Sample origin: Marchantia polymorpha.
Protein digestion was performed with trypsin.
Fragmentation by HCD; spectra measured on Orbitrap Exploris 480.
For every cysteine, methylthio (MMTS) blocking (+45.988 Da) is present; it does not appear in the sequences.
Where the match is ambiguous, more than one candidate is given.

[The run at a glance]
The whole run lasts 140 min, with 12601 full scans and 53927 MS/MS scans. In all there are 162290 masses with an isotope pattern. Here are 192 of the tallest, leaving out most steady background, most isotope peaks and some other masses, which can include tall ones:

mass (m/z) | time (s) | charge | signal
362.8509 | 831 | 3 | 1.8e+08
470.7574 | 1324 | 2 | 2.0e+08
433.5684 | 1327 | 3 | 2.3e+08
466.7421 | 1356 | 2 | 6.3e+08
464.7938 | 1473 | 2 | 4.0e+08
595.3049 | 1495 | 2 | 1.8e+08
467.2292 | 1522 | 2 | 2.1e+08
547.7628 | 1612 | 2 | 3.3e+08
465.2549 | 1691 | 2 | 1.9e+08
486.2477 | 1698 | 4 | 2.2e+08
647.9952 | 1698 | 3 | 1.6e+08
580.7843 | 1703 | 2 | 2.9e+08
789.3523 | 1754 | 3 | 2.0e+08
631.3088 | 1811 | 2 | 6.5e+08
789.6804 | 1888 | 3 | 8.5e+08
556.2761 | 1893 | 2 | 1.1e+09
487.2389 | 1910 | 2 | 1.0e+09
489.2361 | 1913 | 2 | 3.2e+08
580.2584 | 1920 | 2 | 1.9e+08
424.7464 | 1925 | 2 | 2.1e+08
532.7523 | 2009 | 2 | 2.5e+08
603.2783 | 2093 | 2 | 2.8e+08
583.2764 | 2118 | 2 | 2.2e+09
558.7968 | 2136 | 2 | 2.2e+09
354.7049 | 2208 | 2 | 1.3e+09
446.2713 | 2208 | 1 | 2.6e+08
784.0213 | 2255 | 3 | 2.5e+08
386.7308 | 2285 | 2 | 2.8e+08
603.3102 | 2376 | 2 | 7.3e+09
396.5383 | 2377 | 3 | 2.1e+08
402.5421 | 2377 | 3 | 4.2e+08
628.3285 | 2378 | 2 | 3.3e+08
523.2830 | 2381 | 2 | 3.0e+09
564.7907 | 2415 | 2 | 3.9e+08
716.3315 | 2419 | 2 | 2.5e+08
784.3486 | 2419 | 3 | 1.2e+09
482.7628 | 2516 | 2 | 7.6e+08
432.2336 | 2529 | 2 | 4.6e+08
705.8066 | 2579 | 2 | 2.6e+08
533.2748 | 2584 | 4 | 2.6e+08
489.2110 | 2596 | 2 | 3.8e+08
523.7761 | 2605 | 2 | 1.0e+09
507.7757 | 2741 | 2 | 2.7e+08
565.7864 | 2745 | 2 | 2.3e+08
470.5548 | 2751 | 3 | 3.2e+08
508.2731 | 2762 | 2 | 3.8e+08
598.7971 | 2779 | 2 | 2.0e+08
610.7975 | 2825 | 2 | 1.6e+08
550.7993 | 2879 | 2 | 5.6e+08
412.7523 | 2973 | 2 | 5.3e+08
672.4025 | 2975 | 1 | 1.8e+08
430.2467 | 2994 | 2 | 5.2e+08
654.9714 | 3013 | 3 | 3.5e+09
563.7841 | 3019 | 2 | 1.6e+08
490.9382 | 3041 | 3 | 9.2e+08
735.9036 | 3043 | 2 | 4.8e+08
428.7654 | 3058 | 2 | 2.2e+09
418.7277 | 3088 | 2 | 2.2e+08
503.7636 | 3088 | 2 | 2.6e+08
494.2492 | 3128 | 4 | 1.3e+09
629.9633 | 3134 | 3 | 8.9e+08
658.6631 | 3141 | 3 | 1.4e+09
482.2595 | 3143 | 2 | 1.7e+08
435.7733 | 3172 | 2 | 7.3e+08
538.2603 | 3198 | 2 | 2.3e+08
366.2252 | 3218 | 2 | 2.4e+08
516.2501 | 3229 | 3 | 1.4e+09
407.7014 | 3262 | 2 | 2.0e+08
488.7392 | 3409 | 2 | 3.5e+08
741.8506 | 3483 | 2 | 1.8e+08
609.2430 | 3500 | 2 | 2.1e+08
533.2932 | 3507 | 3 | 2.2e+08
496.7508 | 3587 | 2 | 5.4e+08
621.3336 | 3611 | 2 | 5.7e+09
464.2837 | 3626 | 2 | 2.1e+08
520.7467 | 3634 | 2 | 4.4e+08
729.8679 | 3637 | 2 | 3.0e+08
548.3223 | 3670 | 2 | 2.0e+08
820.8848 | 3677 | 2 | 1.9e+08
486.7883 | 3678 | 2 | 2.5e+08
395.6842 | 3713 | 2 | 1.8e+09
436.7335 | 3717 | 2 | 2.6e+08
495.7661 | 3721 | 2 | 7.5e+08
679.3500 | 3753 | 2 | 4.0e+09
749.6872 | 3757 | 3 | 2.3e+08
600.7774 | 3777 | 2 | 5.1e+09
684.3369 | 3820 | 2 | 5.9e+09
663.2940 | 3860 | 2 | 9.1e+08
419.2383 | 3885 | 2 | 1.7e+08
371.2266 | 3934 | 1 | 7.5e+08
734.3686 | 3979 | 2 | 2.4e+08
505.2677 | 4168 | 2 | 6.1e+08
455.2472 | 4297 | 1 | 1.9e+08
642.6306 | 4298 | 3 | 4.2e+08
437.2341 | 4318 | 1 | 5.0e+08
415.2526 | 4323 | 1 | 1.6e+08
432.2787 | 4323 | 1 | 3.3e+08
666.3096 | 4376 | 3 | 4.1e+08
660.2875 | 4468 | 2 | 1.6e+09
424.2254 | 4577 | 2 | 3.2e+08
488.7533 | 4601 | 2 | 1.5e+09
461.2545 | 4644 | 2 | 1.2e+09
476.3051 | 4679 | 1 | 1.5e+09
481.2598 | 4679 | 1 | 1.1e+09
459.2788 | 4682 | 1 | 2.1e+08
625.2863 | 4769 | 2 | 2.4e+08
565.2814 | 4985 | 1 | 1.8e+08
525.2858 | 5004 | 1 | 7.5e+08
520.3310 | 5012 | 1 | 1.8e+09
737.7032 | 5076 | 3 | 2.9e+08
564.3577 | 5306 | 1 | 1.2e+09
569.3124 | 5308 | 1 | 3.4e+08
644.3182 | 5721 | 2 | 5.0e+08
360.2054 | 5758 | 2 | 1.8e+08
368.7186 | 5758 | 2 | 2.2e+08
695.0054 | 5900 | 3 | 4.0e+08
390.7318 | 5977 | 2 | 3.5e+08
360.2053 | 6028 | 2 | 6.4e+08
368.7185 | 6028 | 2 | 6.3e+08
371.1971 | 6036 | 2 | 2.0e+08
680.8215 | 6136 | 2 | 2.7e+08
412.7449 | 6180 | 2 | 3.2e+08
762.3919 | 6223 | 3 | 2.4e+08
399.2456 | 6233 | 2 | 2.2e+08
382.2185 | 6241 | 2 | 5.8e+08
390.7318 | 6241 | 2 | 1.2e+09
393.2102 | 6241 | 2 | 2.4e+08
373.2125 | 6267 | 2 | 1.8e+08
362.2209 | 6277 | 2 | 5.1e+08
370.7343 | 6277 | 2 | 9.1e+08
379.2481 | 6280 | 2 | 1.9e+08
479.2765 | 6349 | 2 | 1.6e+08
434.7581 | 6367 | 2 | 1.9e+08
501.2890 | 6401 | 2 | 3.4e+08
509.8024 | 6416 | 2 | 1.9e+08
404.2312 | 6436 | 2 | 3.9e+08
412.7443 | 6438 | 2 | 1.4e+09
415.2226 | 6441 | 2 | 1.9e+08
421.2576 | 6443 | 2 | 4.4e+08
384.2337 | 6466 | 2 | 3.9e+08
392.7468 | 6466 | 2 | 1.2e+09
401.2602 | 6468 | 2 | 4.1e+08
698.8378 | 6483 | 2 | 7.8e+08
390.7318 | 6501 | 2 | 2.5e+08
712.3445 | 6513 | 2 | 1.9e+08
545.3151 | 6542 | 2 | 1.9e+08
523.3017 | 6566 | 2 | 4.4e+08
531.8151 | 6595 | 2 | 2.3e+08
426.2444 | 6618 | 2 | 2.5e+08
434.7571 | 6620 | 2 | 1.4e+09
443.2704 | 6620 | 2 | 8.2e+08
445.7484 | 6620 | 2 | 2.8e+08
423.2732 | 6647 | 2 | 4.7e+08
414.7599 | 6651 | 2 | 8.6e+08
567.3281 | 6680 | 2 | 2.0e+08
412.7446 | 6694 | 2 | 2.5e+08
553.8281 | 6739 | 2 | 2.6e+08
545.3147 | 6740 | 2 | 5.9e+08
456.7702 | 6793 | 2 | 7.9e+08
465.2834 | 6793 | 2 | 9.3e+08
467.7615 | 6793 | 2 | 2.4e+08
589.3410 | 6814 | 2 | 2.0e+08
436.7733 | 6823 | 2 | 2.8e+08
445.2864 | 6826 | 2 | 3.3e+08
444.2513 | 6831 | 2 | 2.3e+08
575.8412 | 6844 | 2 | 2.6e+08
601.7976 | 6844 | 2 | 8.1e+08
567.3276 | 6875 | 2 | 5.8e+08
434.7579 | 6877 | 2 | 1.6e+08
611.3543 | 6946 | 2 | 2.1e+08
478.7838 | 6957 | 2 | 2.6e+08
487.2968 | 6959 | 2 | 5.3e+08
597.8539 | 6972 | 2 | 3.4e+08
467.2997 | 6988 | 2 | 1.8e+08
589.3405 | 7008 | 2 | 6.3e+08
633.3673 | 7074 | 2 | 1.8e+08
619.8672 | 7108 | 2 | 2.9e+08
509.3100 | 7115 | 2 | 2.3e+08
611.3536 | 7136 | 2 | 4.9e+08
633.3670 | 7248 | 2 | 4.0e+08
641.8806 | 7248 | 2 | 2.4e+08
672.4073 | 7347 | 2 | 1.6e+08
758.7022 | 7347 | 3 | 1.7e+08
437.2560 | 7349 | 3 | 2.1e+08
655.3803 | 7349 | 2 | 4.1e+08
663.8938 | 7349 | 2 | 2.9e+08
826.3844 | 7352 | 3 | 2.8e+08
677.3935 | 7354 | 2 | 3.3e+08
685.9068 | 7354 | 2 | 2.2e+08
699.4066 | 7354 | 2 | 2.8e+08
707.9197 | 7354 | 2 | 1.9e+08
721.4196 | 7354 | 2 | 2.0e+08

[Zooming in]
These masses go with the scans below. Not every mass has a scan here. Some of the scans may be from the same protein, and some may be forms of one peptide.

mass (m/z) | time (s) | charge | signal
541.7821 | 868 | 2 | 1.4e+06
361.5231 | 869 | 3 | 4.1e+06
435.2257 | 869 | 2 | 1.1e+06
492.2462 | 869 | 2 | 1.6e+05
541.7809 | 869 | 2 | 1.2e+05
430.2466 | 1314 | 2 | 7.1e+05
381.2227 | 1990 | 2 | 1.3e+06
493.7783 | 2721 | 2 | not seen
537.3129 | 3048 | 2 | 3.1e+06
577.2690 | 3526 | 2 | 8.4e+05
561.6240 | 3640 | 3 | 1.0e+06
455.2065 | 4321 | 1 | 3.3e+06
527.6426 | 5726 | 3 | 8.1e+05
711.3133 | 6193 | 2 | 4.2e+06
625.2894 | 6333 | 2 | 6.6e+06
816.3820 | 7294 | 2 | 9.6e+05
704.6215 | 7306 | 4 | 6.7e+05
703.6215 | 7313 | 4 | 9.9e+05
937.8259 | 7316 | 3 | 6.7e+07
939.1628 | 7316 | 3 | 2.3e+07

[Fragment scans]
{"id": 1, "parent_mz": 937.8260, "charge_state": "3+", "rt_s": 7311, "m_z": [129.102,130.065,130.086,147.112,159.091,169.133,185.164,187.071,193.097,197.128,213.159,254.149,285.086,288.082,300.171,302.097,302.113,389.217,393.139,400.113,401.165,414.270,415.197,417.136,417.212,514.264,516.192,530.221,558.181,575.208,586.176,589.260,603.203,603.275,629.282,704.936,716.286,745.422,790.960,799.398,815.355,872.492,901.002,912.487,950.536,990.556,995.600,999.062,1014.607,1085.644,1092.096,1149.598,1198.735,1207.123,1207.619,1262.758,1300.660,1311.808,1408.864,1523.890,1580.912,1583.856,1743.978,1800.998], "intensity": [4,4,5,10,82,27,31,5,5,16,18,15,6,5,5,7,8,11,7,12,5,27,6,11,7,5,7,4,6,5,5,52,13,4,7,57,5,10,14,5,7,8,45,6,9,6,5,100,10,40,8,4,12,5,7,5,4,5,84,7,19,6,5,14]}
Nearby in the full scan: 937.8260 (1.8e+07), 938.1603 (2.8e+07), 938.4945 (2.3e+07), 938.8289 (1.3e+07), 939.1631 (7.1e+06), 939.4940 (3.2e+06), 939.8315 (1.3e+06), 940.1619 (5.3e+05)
Explained peaks:
129.102	y1-H2O
130.086	y1-NH3
147.112	y1
159.091	imm W
169.133	PV-CO internal
185.164	a2
187.071	GE internal
197.128	PV internal
213.159	b2
254.149	PVG internal
288.082	DDG internal
300.171	LW internal
302.097	DGE internal
302.113	WD internal
393.139	GYGD internal
414.270	y4
415.197	LWD internal
417.212	PVGY internal
514.264	b4
530.221	LWDD internal
589.260	PVGYGD internal
704.936	y13^2
745.422	y7
790.960	y15^2
815.355	b7
872.492	y16^2
901.002	y17^2
950.536	y18^2
990.556	y19-NH3^2
999.062	y19^2
1014.607	y9
1085.644	y10
1092.096	y21^2
1149.598	y22^2
1198.735	y11
1207.123	y23^2
1207.619	y23^2 isotope
1311.808	y12
1408.864	y13
1523.890	y14
1580.912	y15
1743.978	y16
1800.998	y17
Interpretation: VLWDDGEPVGYGDPLIAIRPSFPGIK
Probability: 99%

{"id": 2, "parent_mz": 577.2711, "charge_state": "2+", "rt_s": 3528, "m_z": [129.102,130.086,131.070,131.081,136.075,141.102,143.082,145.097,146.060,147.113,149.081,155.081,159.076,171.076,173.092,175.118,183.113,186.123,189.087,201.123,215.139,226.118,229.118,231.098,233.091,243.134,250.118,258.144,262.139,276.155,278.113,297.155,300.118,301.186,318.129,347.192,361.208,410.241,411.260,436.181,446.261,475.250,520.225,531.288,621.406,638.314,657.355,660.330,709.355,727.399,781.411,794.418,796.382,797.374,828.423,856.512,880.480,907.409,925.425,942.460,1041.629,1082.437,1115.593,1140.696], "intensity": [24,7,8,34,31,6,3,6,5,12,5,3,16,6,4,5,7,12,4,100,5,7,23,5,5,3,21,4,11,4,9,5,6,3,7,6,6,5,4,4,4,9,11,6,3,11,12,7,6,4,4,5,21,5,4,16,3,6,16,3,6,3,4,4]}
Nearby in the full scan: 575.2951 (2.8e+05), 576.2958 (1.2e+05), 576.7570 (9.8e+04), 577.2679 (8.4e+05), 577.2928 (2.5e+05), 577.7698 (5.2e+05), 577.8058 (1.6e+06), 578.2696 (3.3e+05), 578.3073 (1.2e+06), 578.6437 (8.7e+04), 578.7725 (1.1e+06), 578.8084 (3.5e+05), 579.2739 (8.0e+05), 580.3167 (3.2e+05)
Explained peaks:
129.102	y1-H2O
130.086	y1-NH3
136.075	imm Y
147.113	y1
201.123	a2
215.139	LE-CO internal
229.118	b2
243.134	LE internal
250.118	YN-CO internal
262.139	y2
278.113	YN internal
361.208	y3
436.181	SAYN internal
475.250	y4
638.314	y5
709.355	y6
796.382	y7
907.409	y8-H2O
925.425	y8
Interpretation: DLESAYNVDK
Probability: 99%
Probable co-eluting peptide: SASTEIVGKPTVLVAEK (3+), giving b2 159.076, y2 276.155, y3 347.192, y4 446.261, y8 856.512, y10 1041.629, y11 1140.696

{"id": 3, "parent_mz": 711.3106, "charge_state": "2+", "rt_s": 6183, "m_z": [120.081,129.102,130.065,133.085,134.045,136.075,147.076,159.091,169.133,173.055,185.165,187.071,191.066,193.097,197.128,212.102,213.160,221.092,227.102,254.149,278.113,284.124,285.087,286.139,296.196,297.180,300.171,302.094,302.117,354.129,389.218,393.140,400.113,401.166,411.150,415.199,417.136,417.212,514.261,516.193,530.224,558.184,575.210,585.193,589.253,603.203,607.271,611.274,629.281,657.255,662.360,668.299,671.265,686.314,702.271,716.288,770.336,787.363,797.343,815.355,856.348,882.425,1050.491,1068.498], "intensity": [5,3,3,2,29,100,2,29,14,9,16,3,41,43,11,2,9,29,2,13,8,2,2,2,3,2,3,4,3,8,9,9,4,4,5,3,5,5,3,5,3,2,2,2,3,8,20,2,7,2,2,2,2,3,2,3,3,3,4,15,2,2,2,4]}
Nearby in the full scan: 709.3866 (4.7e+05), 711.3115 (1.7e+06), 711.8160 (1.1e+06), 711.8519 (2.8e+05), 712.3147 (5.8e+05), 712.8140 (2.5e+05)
Against scan 1, the neutral mass is about 1389.85 Da lighter. Recurring here: that scan's b2, b4 and b7. Shifted by that mass: that scan's y14 to 134.045 (y1 here), y15 to 191.066 (y2 here), y16 to 354.129 (y3 here), y17 to 411.150 (y4 here).
Explained peaks:
134.045	y1
136.075	imm Y
159.091	imm W
169.133	PV-CO internal
173.055	y2-H2O
185.165	a2
187.071	GE internal
191.066	y2
193.097	GY-CO internal
197.128	PV internal
213.160	b2
221.092	GY internal
227.102	EP internal
254.149	PVG internal
278.113	GYG internal
284.124	GEP internal
300.171	LW internal
354.129	y3
393.140	y4-H2O
411.150	y4
415.199	LWD internal
417.136	WDD internal
417.212	PVGY internal
514.261	b4
530.224	LWDD internal
607.271	y6
668.299	b6-H2O
686.314	b6
787.363	a7
797.343	b7-H2O
815.355	b7
1050.491	b10-H2O
1068.498	b10
Interpretation: VLWDDGEPVGYGD
Probability: 99%

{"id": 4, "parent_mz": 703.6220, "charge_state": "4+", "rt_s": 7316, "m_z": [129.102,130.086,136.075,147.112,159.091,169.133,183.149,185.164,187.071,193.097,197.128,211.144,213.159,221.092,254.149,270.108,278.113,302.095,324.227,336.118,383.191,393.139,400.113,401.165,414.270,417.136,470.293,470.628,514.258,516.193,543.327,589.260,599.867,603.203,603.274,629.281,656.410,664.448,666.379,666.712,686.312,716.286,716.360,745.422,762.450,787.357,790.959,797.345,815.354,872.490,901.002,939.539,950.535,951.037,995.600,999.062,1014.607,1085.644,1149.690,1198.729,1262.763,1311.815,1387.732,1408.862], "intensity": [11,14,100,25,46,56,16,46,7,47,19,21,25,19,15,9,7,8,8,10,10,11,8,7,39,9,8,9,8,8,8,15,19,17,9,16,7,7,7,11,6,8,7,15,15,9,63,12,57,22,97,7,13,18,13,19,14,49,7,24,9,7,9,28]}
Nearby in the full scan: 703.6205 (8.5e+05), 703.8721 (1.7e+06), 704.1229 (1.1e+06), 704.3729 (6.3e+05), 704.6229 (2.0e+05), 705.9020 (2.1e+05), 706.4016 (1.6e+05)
The same neutral mass as scan 1, at another charge and at about the same time. The peaks in common include scan 1's y11, y12, y13, y15^2, y16^2, y17^2, y18^2 and y19^2.
Explained peaks:
129.102	y1-H2O
130.086	y1-NH3
136.075	imm Y
147.112	y1
159.091	imm W
169.133	PV-CO internal
183.149	PL-CO internal
185.164	a2
187.071	GE internal
193.097	GY-CO internal
197.128	PV internal
211.144	PL internal
213.159	b2
221.092	GY internal
254.149	PVG internal
270.108	GDP internal
278.113	GYG internal
324.227	PLI internal
336.118	YGD internal
383.191	GEPV internal
393.139	GYGD internal
414.270	y4
417.136	WDD internal
470.293	y13^3
470.628	y13^3 isotope
543.327	y10^2
589.260	PVGYGD internal
599.867	y11^2
656.410	y12^2
664.448	PLIAIR internal
666.379	y19^3
666.712	y19^3 isotope
686.312	b6
745.422	y7
762.450	y14^2
787.357	a7
790.959	y15^2
797.345	b7-H2O
815.354	b7
872.490	y16^2
901.002	y17^2
950.535	y18^2
951.037	y18^2 isotope
999.062	y19^2
1014.607	y9
1085.644	y10
1198.729	y11
1311.815	y12
1408.862	y13
Interpretation: VLWDDGEPVGYGDPLIAIRPSFPGIK
Probability: 99%

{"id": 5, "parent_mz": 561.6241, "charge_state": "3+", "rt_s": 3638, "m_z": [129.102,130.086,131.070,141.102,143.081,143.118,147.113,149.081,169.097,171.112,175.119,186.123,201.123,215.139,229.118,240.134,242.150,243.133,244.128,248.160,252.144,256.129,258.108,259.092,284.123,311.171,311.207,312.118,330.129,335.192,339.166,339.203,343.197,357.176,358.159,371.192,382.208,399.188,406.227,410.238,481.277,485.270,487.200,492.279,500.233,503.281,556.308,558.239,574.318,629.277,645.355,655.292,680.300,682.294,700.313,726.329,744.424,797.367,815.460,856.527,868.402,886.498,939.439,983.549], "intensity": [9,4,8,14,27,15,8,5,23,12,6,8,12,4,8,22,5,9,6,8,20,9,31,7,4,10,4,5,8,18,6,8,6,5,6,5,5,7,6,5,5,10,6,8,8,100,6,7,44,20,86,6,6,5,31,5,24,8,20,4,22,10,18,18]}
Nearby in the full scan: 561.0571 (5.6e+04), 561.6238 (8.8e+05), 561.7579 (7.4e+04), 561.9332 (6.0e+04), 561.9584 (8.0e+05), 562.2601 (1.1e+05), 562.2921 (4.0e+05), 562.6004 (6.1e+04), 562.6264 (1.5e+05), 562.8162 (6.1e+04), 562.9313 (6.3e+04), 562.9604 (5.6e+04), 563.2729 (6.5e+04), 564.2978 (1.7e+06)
Explained peaks:
129.102	y1-H2O
130.086	y1-NH3
141.102	AP-CO internal
143.081	b2
143.118	AV-CO internal
147.113	y1
169.097	AP internal
171.112	AV internal
201.123	DL-CO internal
215.139	LE-CO internal
229.118	DL internal
240.134	APA internal
242.150	AAV internal
243.133	LE internal
248.160	y2
252.144	y5^2
256.129	PAS internal
258.108	b3
259.092	EE internal
311.171	APAA internal
312.118	EEA-H2O internal
330.129	EEA internal
335.192	y3
339.203	PAAV internal
343.197	a4
357.176	PAST internal
358.159	DLE internal
371.192	b4
406.227	y4
410.238	PAAVA internal
481.277	PAAVAA internal
485.270	y5-H2O
487.200	DLEE internal
492.279	y11^2
500.233	b5
503.281	y5
556.308	y6-H2O
574.318	y6
629.277	b6
645.355	y7
700.313	b7
744.424	y8
797.367	b8
815.460	y9
868.402	b9
886.498	y10
939.439	b10
983.549	y11
Interpretation: AADLEEAPAAVAAPASTK
Probability: 99%

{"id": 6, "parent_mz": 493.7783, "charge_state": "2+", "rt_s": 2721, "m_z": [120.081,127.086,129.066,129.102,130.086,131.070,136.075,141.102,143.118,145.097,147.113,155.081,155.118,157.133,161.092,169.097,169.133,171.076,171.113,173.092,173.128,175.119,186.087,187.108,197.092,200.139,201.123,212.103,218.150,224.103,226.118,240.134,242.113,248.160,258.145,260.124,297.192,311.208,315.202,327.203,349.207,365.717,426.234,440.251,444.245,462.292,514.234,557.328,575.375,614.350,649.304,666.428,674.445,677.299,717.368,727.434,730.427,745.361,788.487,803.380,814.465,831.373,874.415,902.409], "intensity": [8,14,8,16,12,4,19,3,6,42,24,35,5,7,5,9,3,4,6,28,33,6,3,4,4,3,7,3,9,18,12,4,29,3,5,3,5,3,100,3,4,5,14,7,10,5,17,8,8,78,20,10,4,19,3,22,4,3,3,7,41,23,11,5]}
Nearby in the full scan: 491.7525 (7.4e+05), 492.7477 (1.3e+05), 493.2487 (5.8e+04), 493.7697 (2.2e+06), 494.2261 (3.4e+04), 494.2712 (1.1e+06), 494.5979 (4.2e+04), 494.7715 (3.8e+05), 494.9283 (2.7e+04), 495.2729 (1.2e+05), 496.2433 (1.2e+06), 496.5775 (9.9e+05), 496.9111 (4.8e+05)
Explained peaks:
129.102	y1-H2O
130.086	y1-NH3
141.102	PA-CO internal
143.118	LG-CO internal
145.097	a2
147.113	y1
155.081	b2-H2O
169.097	PA internal
171.113	LG internal
173.092	b2
200.139	y2-H2O
201.123	y2-NH3
218.150	y2
240.134	SLG-H2O internal
242.113	b3-H2O
258.145	SLG internal
260.124	b3
297.192	y3-H2O
315.202	y3
426.234	y4-H2O
444.245	y4
557.328	y5
614.350	y6
727.434	y7
814.465	y8
Interpretation: ATSLGLEPAK
Probability: 99%
Probable co-eluting peptide: AGANVILTTK (2+), giving b2 129.066, y2 248.160, y3 349.207, y4 462.292, y5 575.375, y6 674.445, y7 788.487

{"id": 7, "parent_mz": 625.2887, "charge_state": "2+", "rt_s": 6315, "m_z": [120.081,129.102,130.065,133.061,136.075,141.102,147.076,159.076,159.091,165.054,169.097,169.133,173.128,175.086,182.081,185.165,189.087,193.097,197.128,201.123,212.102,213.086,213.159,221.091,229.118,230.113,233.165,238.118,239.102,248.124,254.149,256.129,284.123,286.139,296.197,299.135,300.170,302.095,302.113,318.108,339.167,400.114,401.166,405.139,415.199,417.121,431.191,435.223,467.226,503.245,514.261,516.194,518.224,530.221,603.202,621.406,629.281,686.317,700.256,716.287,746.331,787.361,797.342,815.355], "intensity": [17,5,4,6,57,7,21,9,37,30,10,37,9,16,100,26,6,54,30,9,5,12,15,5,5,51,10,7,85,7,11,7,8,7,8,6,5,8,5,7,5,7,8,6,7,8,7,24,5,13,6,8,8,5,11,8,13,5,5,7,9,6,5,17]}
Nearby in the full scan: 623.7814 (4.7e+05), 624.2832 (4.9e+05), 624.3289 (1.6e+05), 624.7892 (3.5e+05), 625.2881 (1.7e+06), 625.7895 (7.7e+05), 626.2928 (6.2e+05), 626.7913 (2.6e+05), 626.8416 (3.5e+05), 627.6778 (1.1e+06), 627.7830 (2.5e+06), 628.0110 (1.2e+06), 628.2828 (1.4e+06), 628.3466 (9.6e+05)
Compared with scan 3, this peptide measures about 172.04 Da lighter. The peaks in common include scan 3's b2, b4, b6 and b7. Shifted by that mass: that scan's y3 to 182.081 (y1 here), y4 to 239.102 (y2 here), y6 to 435.223 (y4 here).
Explained peaks:
136.075	imm Y
159.091	imm W
169.133	PV-CO internal
182.081	y1
185.165	a2
197.128	PV internal
213.159	b2
221.091	y2-H2O
239.102	y2
254.149	PVG internal
284.123	GEP internal
300.170	LW internal
302.095	DGE internal
302.113	WD internal
415.199	LWD internal
417.121	DDGE internal
435.223	y4
514.261	b4
530.221	LWDD internal
686.317	b6
787.361	a7
797.342	b7-H2O
815.355	b7
Interpretation: VLWDDGEPVGY
Probability: 99%

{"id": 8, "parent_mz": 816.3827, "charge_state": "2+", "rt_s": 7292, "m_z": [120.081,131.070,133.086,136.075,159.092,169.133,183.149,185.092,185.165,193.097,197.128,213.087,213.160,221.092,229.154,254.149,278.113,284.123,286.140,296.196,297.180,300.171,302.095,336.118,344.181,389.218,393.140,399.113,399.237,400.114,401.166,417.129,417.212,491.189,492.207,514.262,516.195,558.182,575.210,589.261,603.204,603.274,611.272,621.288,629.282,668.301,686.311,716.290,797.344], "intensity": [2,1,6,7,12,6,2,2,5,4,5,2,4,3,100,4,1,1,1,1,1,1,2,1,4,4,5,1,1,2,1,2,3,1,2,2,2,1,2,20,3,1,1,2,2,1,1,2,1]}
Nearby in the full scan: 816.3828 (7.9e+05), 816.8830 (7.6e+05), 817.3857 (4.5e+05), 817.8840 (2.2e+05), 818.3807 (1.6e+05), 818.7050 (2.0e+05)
Relative to scan 3, this peptide measures about 210.14 Da heavier. Shared peaks include that scan's b2, b4 and b6. Moved by the same mass: scan 3's y1 to 344.181 (y3 here), y4 to 621.288 (y6 here).
Explained peaks:
136.075	imm Y
159.092	imm W
169.133	PV-CO internal
185.092	DP-CO internal
185.165	a2
193.097	GY-CO internal
197.128	PV internal
213.087	DP internal
213.160	b2
221.092	GY internal
229.154	y2
254.149	PVG internal
278.113	GYG internal
284.123	GEP internal
300.171	LW internal
302.095	DGE internal
336.118	YGD internal
344.181	y3
393.140	GYGD internal
399.237	b3
417.212	PVGY internal
514.262	b4
589.261	PVGYGD internal
603.274	y6-H2O
611.272	b5-H2O
621.288	y6
629.282	b5
668.301	b6-H2O
686.311	b6
797.344	b7-H2O
Interpretation: VLWDDGEPVGYGDPL
Probability: 99%

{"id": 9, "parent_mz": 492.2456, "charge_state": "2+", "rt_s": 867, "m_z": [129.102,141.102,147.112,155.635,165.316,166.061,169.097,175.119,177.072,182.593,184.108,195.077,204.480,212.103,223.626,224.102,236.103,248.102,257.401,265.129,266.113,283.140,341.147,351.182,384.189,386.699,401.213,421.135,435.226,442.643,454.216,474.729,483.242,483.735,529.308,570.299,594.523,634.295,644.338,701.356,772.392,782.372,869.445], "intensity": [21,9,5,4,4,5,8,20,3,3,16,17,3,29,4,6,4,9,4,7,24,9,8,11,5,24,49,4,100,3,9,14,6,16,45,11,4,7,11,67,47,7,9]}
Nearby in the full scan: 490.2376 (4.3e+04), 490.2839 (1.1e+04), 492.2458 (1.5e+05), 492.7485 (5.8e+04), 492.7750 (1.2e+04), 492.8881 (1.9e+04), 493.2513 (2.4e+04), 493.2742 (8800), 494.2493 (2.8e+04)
Explained peaks:
141.102	PA-CO internal
169.097	PA internal
175.119	y1
184.108	a2
195.077	b2-NH3
212.103	b2
265.129	b3-H2O
266.113	b3-NH3
283.140	b3
341.147	PAGD internal
351.182	y6^2
384.189	y3-NH3
386.699	y7^2
401.213	y3
435.226	y8^2
483.242	parent-H2O^2
483.735	parent-NH3^2
529.308	y4
644.338	y5
701.356	y6
772.392	y7
869.445	y8
Interpretation: NPAGDKPER
Probability: 99%

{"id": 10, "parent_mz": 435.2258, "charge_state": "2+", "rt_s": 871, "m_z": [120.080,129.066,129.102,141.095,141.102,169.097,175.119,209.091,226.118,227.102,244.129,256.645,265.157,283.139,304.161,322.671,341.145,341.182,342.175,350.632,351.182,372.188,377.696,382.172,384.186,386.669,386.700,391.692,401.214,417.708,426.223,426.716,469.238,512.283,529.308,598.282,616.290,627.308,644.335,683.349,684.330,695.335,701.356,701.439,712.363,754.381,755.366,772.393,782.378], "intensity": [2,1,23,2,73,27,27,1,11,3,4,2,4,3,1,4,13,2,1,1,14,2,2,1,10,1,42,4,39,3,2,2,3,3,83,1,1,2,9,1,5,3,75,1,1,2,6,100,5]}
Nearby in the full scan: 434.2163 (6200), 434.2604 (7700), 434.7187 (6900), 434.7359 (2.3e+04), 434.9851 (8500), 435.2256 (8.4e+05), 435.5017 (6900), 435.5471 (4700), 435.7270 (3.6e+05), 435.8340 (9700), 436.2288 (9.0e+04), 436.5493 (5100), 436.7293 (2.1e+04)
Relative to scan 9, this peptide measures about 114.04 Da lighter. The two peak together, so the shorter may have broken off the longer in the ion source. The peaks in common include that scan's y1, y3, y4, y5, y6, y6^2, y7 and y7^2. Shifted by that mass: scan 9's b3 to 169.097 (b2 here).
Explained peaks:
129.066	AG internal
141.102	a2
169.097	b2
175.119	y1
209.091	PE-H2O internal
226.118	b3
227.102	PE internal
244.129	DK internal
256.645	y4-NH3^2
265.157	y4^2
304.161	y2
322.671	y5^2
341.145	b4
341.182	DKP internal
342.175	y6-H2O^2
351.182	y6^2
372.188	AGDK internal
377.696	y7-H2O^2
384.186	y3-NH3
386.700	y7^2
401.214	y3
426.223	parent-H2O^2
426.716	parent-NH3^2
469.238	b5
512.283	y4-NH3
529.308	y4
627.308	y5-NH3
644.335	y5
683.349	y6-H2O
684.330	y6-NH3
695.335	b7
701.356	y6
754.381	y7-H2O
755.366	y7-NH3
772.393	y7
Interpretation: PAGDKPER
Probability: 99%

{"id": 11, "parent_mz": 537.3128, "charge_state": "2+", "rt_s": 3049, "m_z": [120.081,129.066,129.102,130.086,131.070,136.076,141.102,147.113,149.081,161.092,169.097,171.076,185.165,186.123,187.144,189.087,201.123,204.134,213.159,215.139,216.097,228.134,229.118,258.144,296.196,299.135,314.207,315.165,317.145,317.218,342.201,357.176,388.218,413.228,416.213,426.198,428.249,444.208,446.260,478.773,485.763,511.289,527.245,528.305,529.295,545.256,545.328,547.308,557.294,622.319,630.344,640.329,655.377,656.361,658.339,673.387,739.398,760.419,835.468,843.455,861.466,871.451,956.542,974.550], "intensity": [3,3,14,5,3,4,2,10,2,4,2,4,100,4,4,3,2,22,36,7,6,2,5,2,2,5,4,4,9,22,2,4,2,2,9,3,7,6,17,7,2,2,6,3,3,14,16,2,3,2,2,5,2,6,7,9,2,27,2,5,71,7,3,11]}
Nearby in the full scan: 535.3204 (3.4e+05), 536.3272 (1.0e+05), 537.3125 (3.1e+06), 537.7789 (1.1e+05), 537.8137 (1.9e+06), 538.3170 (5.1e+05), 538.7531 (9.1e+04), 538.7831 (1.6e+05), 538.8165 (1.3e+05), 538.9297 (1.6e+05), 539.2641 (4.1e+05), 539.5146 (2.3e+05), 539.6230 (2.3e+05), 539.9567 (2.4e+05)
Explained peaks:
129.102	y1-H2O
130.086	y1-NH3
147.113	y1
161.092	TS-CO internal
171.076	TS-H2O internal
185.165	a2
186.123	y2-H2O
187.144	LT-CO internal
189.087	TS internal
201.123	VE-CO internal
204.134	y2
213.159	b2
215.139	LT internal
216.097	SQ internal
228.134	QV internal
229.118	VE internal
296.196	b3-H2O
299.135	TSQ-H2O internal
314.207	b3
315.165	SQV internal
317.145	TSQ internal
317.218	y3
342.201	VEI internal
357.176	QVE internal
416.213	TSQV internal
428.249	y4-H2O
444.208	SQVE internal
446.260	y4
478.773	y9-H2O^2
511.289	b5-H2O
528.305	parent-H2O^2
529.295	b5
545.328	y5
655.377	y6-H2O
656.361	y6-NH3
673.387	y6
739.398	b7-H2O
760.419	y7
843.455	y8-H2O
861.466	y8
956.542	y9-H2O
974.550	y9
Interpretation: VLTSQVEIGK
Probability: 99%

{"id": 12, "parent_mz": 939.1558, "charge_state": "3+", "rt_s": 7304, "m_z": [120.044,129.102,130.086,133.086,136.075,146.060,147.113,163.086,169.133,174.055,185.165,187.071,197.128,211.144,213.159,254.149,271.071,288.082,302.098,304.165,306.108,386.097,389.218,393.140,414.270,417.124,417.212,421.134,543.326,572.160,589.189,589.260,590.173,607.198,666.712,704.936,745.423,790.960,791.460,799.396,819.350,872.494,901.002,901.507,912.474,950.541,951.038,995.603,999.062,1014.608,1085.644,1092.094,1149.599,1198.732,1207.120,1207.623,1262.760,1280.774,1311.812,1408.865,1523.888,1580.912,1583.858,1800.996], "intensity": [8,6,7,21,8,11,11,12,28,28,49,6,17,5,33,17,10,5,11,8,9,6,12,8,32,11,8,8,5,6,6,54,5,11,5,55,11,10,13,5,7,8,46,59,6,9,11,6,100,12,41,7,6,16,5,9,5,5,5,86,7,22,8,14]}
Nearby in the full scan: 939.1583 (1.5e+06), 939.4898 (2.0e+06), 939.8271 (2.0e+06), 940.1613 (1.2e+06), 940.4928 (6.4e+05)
Compared with scan 4, this peptide measures about 3.99 Da heavier. Shared peaks include scan 4's y11, y12, y13, y15^2, y16^2, y17^2, y18^2 and y19^2. Moved by the same mass: that scan's b7 to 819.350.
Explained peaks:
129.102	y1-H2O
130.086	y1-NH3
136.075	imm Y
147.113	y1
169.133	PV-CO internal
185.165	a2
187.071	GE internal
197.128	PV internal
211.144	PL internal
213.159	b2
254.149	PVG internal
288.082	DDG internal
302.098	DGE internal
304.165	LW[+3.9949] internal
306.108	W[+3.9949]D internal
393.140	GYGD internal
414.270	y4
417.124	DDGE internal
417.212	PVGY internal
421.134	W[+3.9949]DD internal
543.326	y10^2
589.260	PVGYGD internal
704.936	y13^2
745.423	y7
790.960	y15^2
791.460	y15^2 isotope
819.350	b7
872.494	y16^2
901.002	y17^2
901.507	y17^2 isotope
950.541	y18^2
951.038	y18^2 isotope
999.062	y19^2
1014.608	y9
1085.644	y10
1092.094	y21^2
1149.599	y22^2
1198.732	y11
1207.120	y23^2
1207.623	y23^2 isotope
1311.812	y12
1408.865	y13
1523.888	y14
1580.912	y15
1800.996	y17
Interpretation: VLW[+3.9949]DDGEPVGYGDPLIAIRPSFPGIK
Probability: 90%

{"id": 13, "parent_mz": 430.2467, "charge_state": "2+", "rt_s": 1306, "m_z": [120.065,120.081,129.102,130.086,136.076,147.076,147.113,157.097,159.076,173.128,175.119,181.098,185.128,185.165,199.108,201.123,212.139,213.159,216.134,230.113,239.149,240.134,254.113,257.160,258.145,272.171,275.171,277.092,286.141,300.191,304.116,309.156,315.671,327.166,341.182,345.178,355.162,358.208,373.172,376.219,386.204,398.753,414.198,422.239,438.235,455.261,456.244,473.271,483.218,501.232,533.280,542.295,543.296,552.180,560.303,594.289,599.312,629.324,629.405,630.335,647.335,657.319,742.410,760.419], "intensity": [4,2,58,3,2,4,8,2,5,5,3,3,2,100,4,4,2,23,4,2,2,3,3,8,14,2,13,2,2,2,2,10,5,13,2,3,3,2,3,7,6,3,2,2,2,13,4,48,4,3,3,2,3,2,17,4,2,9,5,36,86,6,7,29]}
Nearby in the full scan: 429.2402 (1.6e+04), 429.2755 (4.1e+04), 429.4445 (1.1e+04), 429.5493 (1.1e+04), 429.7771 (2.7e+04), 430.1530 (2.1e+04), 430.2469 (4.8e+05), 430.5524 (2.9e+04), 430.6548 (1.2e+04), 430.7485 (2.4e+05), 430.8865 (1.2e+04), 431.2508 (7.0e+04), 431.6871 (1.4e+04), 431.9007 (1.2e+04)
Explained peaks:
129.102	y1-H2O
130.086	y1-NH3
147.113	y1
173.128	LS-CO internal
181.098	PT-H2O internal
185.165	a2
199.108	PT internal
201.123	LS internal
213.159	b2
230.113	TQ internal
257.160	y2-H2O
258.145	y2-NH3
275.171	y2
286.141	SPT internal
300.191	b3
309.156	PTQ-H2O internal
327.166	PTQ internal
358.208	y3-H2O
373.172	SSPT internal
376.219	y3
414.198	SPTQ internal
455.261	y4-H2O
456.244	y4-NH3
473.271	y4
542.295	y5-H2O
560.303	y5
629.324	y6-H2O
647.335	y6
742.410	y7-H2O
760.419	y7
Interpretation: VLSSPTQK
Probability: 99%

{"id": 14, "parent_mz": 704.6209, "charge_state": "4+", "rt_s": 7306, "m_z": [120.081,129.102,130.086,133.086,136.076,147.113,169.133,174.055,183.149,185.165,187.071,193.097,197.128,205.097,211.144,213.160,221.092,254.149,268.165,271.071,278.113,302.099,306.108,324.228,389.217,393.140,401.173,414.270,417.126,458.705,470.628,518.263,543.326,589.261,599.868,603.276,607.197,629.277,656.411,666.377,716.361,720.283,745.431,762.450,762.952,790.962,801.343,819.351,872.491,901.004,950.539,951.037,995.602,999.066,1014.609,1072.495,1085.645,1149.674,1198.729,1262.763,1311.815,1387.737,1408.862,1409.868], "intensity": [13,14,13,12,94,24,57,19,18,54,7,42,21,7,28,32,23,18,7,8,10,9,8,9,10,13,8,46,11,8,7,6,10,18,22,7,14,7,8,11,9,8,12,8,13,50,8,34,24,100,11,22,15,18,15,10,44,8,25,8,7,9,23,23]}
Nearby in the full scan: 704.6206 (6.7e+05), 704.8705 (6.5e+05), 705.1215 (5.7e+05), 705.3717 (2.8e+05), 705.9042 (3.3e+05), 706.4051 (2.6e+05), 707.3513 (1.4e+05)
The same neutral mass as scan 12, at another charge and at about the same time. Shared peaks include scan 12's y11, y12, y13, y15^2, y16^2, y17^2, y18^2 and y19^2.
Explained peaks:
120.081	imm F
129.102	y1-H2O
130.086	y1-NH3
136.076	imm Y
147.113	y1
169.133	PV-CO internal
183.149	PL-CO internal
185.165	a2
187.071	GE internal
193.097	GY-CO internal
197.128	PV internal
211.144	PL internal
213.160	b2
221.092	GY internal
254.149	PVG internal
268.165	PGI internal
278.113	GYG internal
302.099	DGE internal
306.108	W[+3.9949]D internal
324.228	PLI internal
393.140	GYGD internal
414.270	y4
417.126	DDGE internal
518.263	b4
543.326	y10^2
589.261	PVGYGD internal
599.868	y11^2
656.411	y12^2
666.377	y19^3
762.450	y14^2
762.952	y14^2 isotope
790.962	y15^2
801.343	b7-H2O
819.351	b7
872.491	y16^2
901.004	y17^2
950.539	y18^2
951.037	y18^2 isotope
999.066	y19^2
1014.609	y9
1072.495	b10
1085.645	y10
1198.729	y11
1311.815	y12
1408.862	y13
1409.868	y13 isotope
Interpretation: VLW[+3.9949]DDGEPVGYGDPLIAIRPSFPGIK
Probability: 85%
Alternative assignments: something else 15%

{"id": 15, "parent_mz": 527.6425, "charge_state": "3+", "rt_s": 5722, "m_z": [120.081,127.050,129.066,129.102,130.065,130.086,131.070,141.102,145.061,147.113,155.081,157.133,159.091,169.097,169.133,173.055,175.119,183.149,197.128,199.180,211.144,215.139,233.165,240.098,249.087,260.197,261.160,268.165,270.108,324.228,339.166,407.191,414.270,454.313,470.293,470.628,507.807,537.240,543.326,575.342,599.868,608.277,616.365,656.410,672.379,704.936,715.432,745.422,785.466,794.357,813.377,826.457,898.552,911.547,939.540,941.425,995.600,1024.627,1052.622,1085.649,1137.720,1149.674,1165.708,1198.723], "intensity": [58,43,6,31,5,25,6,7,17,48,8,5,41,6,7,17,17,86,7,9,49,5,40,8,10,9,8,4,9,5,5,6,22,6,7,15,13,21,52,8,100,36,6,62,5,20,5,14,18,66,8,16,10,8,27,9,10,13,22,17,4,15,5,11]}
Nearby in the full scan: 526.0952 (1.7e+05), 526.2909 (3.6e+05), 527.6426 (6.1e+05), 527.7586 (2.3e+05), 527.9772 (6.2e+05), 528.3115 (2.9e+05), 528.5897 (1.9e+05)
Compared with scan 1, this peptide measures about 1230.55 Da lighter. Recurring here: that scan's y1, y4, y7, y10, y11 and y13^2.
Explained peaks:
120.081	imm F
129.102	y1-H2O
130.086	y1-NH3
145.061	a2
147.113	y1
173.055	b2
260.197	y2
268.165	PGI internal
270.108	b3
324.228	PLI internal
414.270	y4
454.313	IAIR internal
470.293	y13^3
507.807	y9^2
543.326	y10^2
599.868	y11^2
656.410	y12^2
704.936	y13^2
745.422	y7
1085.649	y10
1198.723	y11
Interpretation: GDPLIAIRPSFPGIK
Probability: 99%

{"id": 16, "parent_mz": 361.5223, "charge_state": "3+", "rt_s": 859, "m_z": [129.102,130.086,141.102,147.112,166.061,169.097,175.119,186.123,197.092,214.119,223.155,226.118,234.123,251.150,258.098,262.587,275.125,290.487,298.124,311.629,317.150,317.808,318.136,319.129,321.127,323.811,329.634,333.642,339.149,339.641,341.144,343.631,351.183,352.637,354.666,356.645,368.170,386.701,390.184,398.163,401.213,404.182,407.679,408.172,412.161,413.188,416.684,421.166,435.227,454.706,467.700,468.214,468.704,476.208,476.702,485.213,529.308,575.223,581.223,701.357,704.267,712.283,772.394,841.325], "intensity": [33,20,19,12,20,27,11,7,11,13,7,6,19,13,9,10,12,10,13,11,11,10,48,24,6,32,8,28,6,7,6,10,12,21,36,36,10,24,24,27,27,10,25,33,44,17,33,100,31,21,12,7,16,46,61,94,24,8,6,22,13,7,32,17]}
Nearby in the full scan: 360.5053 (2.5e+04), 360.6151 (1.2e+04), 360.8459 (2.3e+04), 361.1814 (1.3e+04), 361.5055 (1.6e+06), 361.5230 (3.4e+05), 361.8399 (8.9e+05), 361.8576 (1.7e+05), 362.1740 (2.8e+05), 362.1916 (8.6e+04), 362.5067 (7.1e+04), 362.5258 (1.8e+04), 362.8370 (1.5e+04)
Compared with scan 9, this peptide measures about 99.07 Da heavier. The two peak together, so the shorter may have broken off the longer in the ion source. Recurring here: that scan's y1, y3, y4, y6, y6^2, y7, y7^2 and y8^2.
Explained peaks:
175.119	y1
186.123	a2
197.092	b2-NH3
214.119	b2
290.487	y8^3
351.183	y6^2
386.701	y7^2
401.213	y3
435.227	y8^2
529.308	y4
701.357	y6
772.394	y7
Interpretation: VNPAGDKPER
Probability: 99%

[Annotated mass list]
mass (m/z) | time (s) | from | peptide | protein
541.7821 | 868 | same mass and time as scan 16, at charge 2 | VNPAGDKPER | RRM domain-containing protein (A0AAF6B4H0)
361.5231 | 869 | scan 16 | VNPAGDKPER | RRM domain-containing protein (A0AAF6B4H0)
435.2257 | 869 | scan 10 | PAGDKPER | RRM domain-containing protein (A0AAF6B4H0)
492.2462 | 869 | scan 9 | NPAGDKPER | RRM domain-containing protein (A0AAF6B4H0)
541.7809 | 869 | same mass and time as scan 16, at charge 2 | VNPAGDKPER | RRM domain-containing protein (A0AAF6B4H0)
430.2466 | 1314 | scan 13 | VLSSPTQK | PsbP C-terminal domain-containing protein (A0A176VFK9)
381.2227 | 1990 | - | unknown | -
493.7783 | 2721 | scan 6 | ATSLGLEPAK | UBX domain-containing protein (A0A176W5N8)
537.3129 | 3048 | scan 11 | VLTSQVEIGK | ABC transporter domain-containing protein (A0A176VRX5)
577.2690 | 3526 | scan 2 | DLESAYNVDK | ABC transporter domain-containing protein (A0A176VRX5)
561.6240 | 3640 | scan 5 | AADLEEAPAAVAAPASTK | RRM domain-containing protein (A0AAF6B4H0)
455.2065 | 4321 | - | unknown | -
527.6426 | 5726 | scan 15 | GDPLIAIRPSFPGIK | Lipoyl-binding domain-containing protein (A0A176W7L6)
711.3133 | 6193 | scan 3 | VLWDDGEPVGYGD | Lipoyl-binding domain-containing protein (A0A176W7L6)
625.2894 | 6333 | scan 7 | VLWDDGEPVGY | Lipoyl-binding domain-containing protein (A0A176W7L6)
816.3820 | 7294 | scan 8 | VLWDDGEPVGYGDPL | Lipoyl-binding domain-containing protein (A0A176W7L6)
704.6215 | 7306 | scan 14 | VLW[+3.9949]DDGEPVGYGDPLIAIRPSFPGIK | Lipoyl-binding domain-containing protein (A0A176W7L6)
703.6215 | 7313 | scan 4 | VLWDDGEPVGYGDPLIAIRPSFPGIK | Lipoyl-binding domain-containing protein (A0A176W7L6)
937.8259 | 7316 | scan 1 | VLWDDGEPVGYGDPLIAIRPSFPGIK | Lipoyl-binding domain-containing protein (A0A176W7L6)
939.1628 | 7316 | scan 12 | VLW[+3.9949]DDGEPVGYGDPLIAIRPSFPGIK | Lipoyl-binding domain-containing protein (A0A176W7L6)

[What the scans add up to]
- Scans 1, 3, 4, 7, 8, 12, 14 and 15: 5 peptides of Lipoyl-binding domain-containing protein (AXG93_1335s1120, A0A176W7L6). These scans cover residues 273-298 of its 301 residues.
- Scans 2 and 11: 2 peptides of ABC transporter domain-containing protein (AXG93_4316s1010, A0A176VRX5). These scans cover residues 2-11 and 337-346 of its 711 residues.
- Scans 5, 9, 10 and 16: 4 peptides of RRM domain-containing protein (Mp_3g24820, A0AAF6B4H0). These scans cover residues 69-86 and 270-279 of its 285 residues.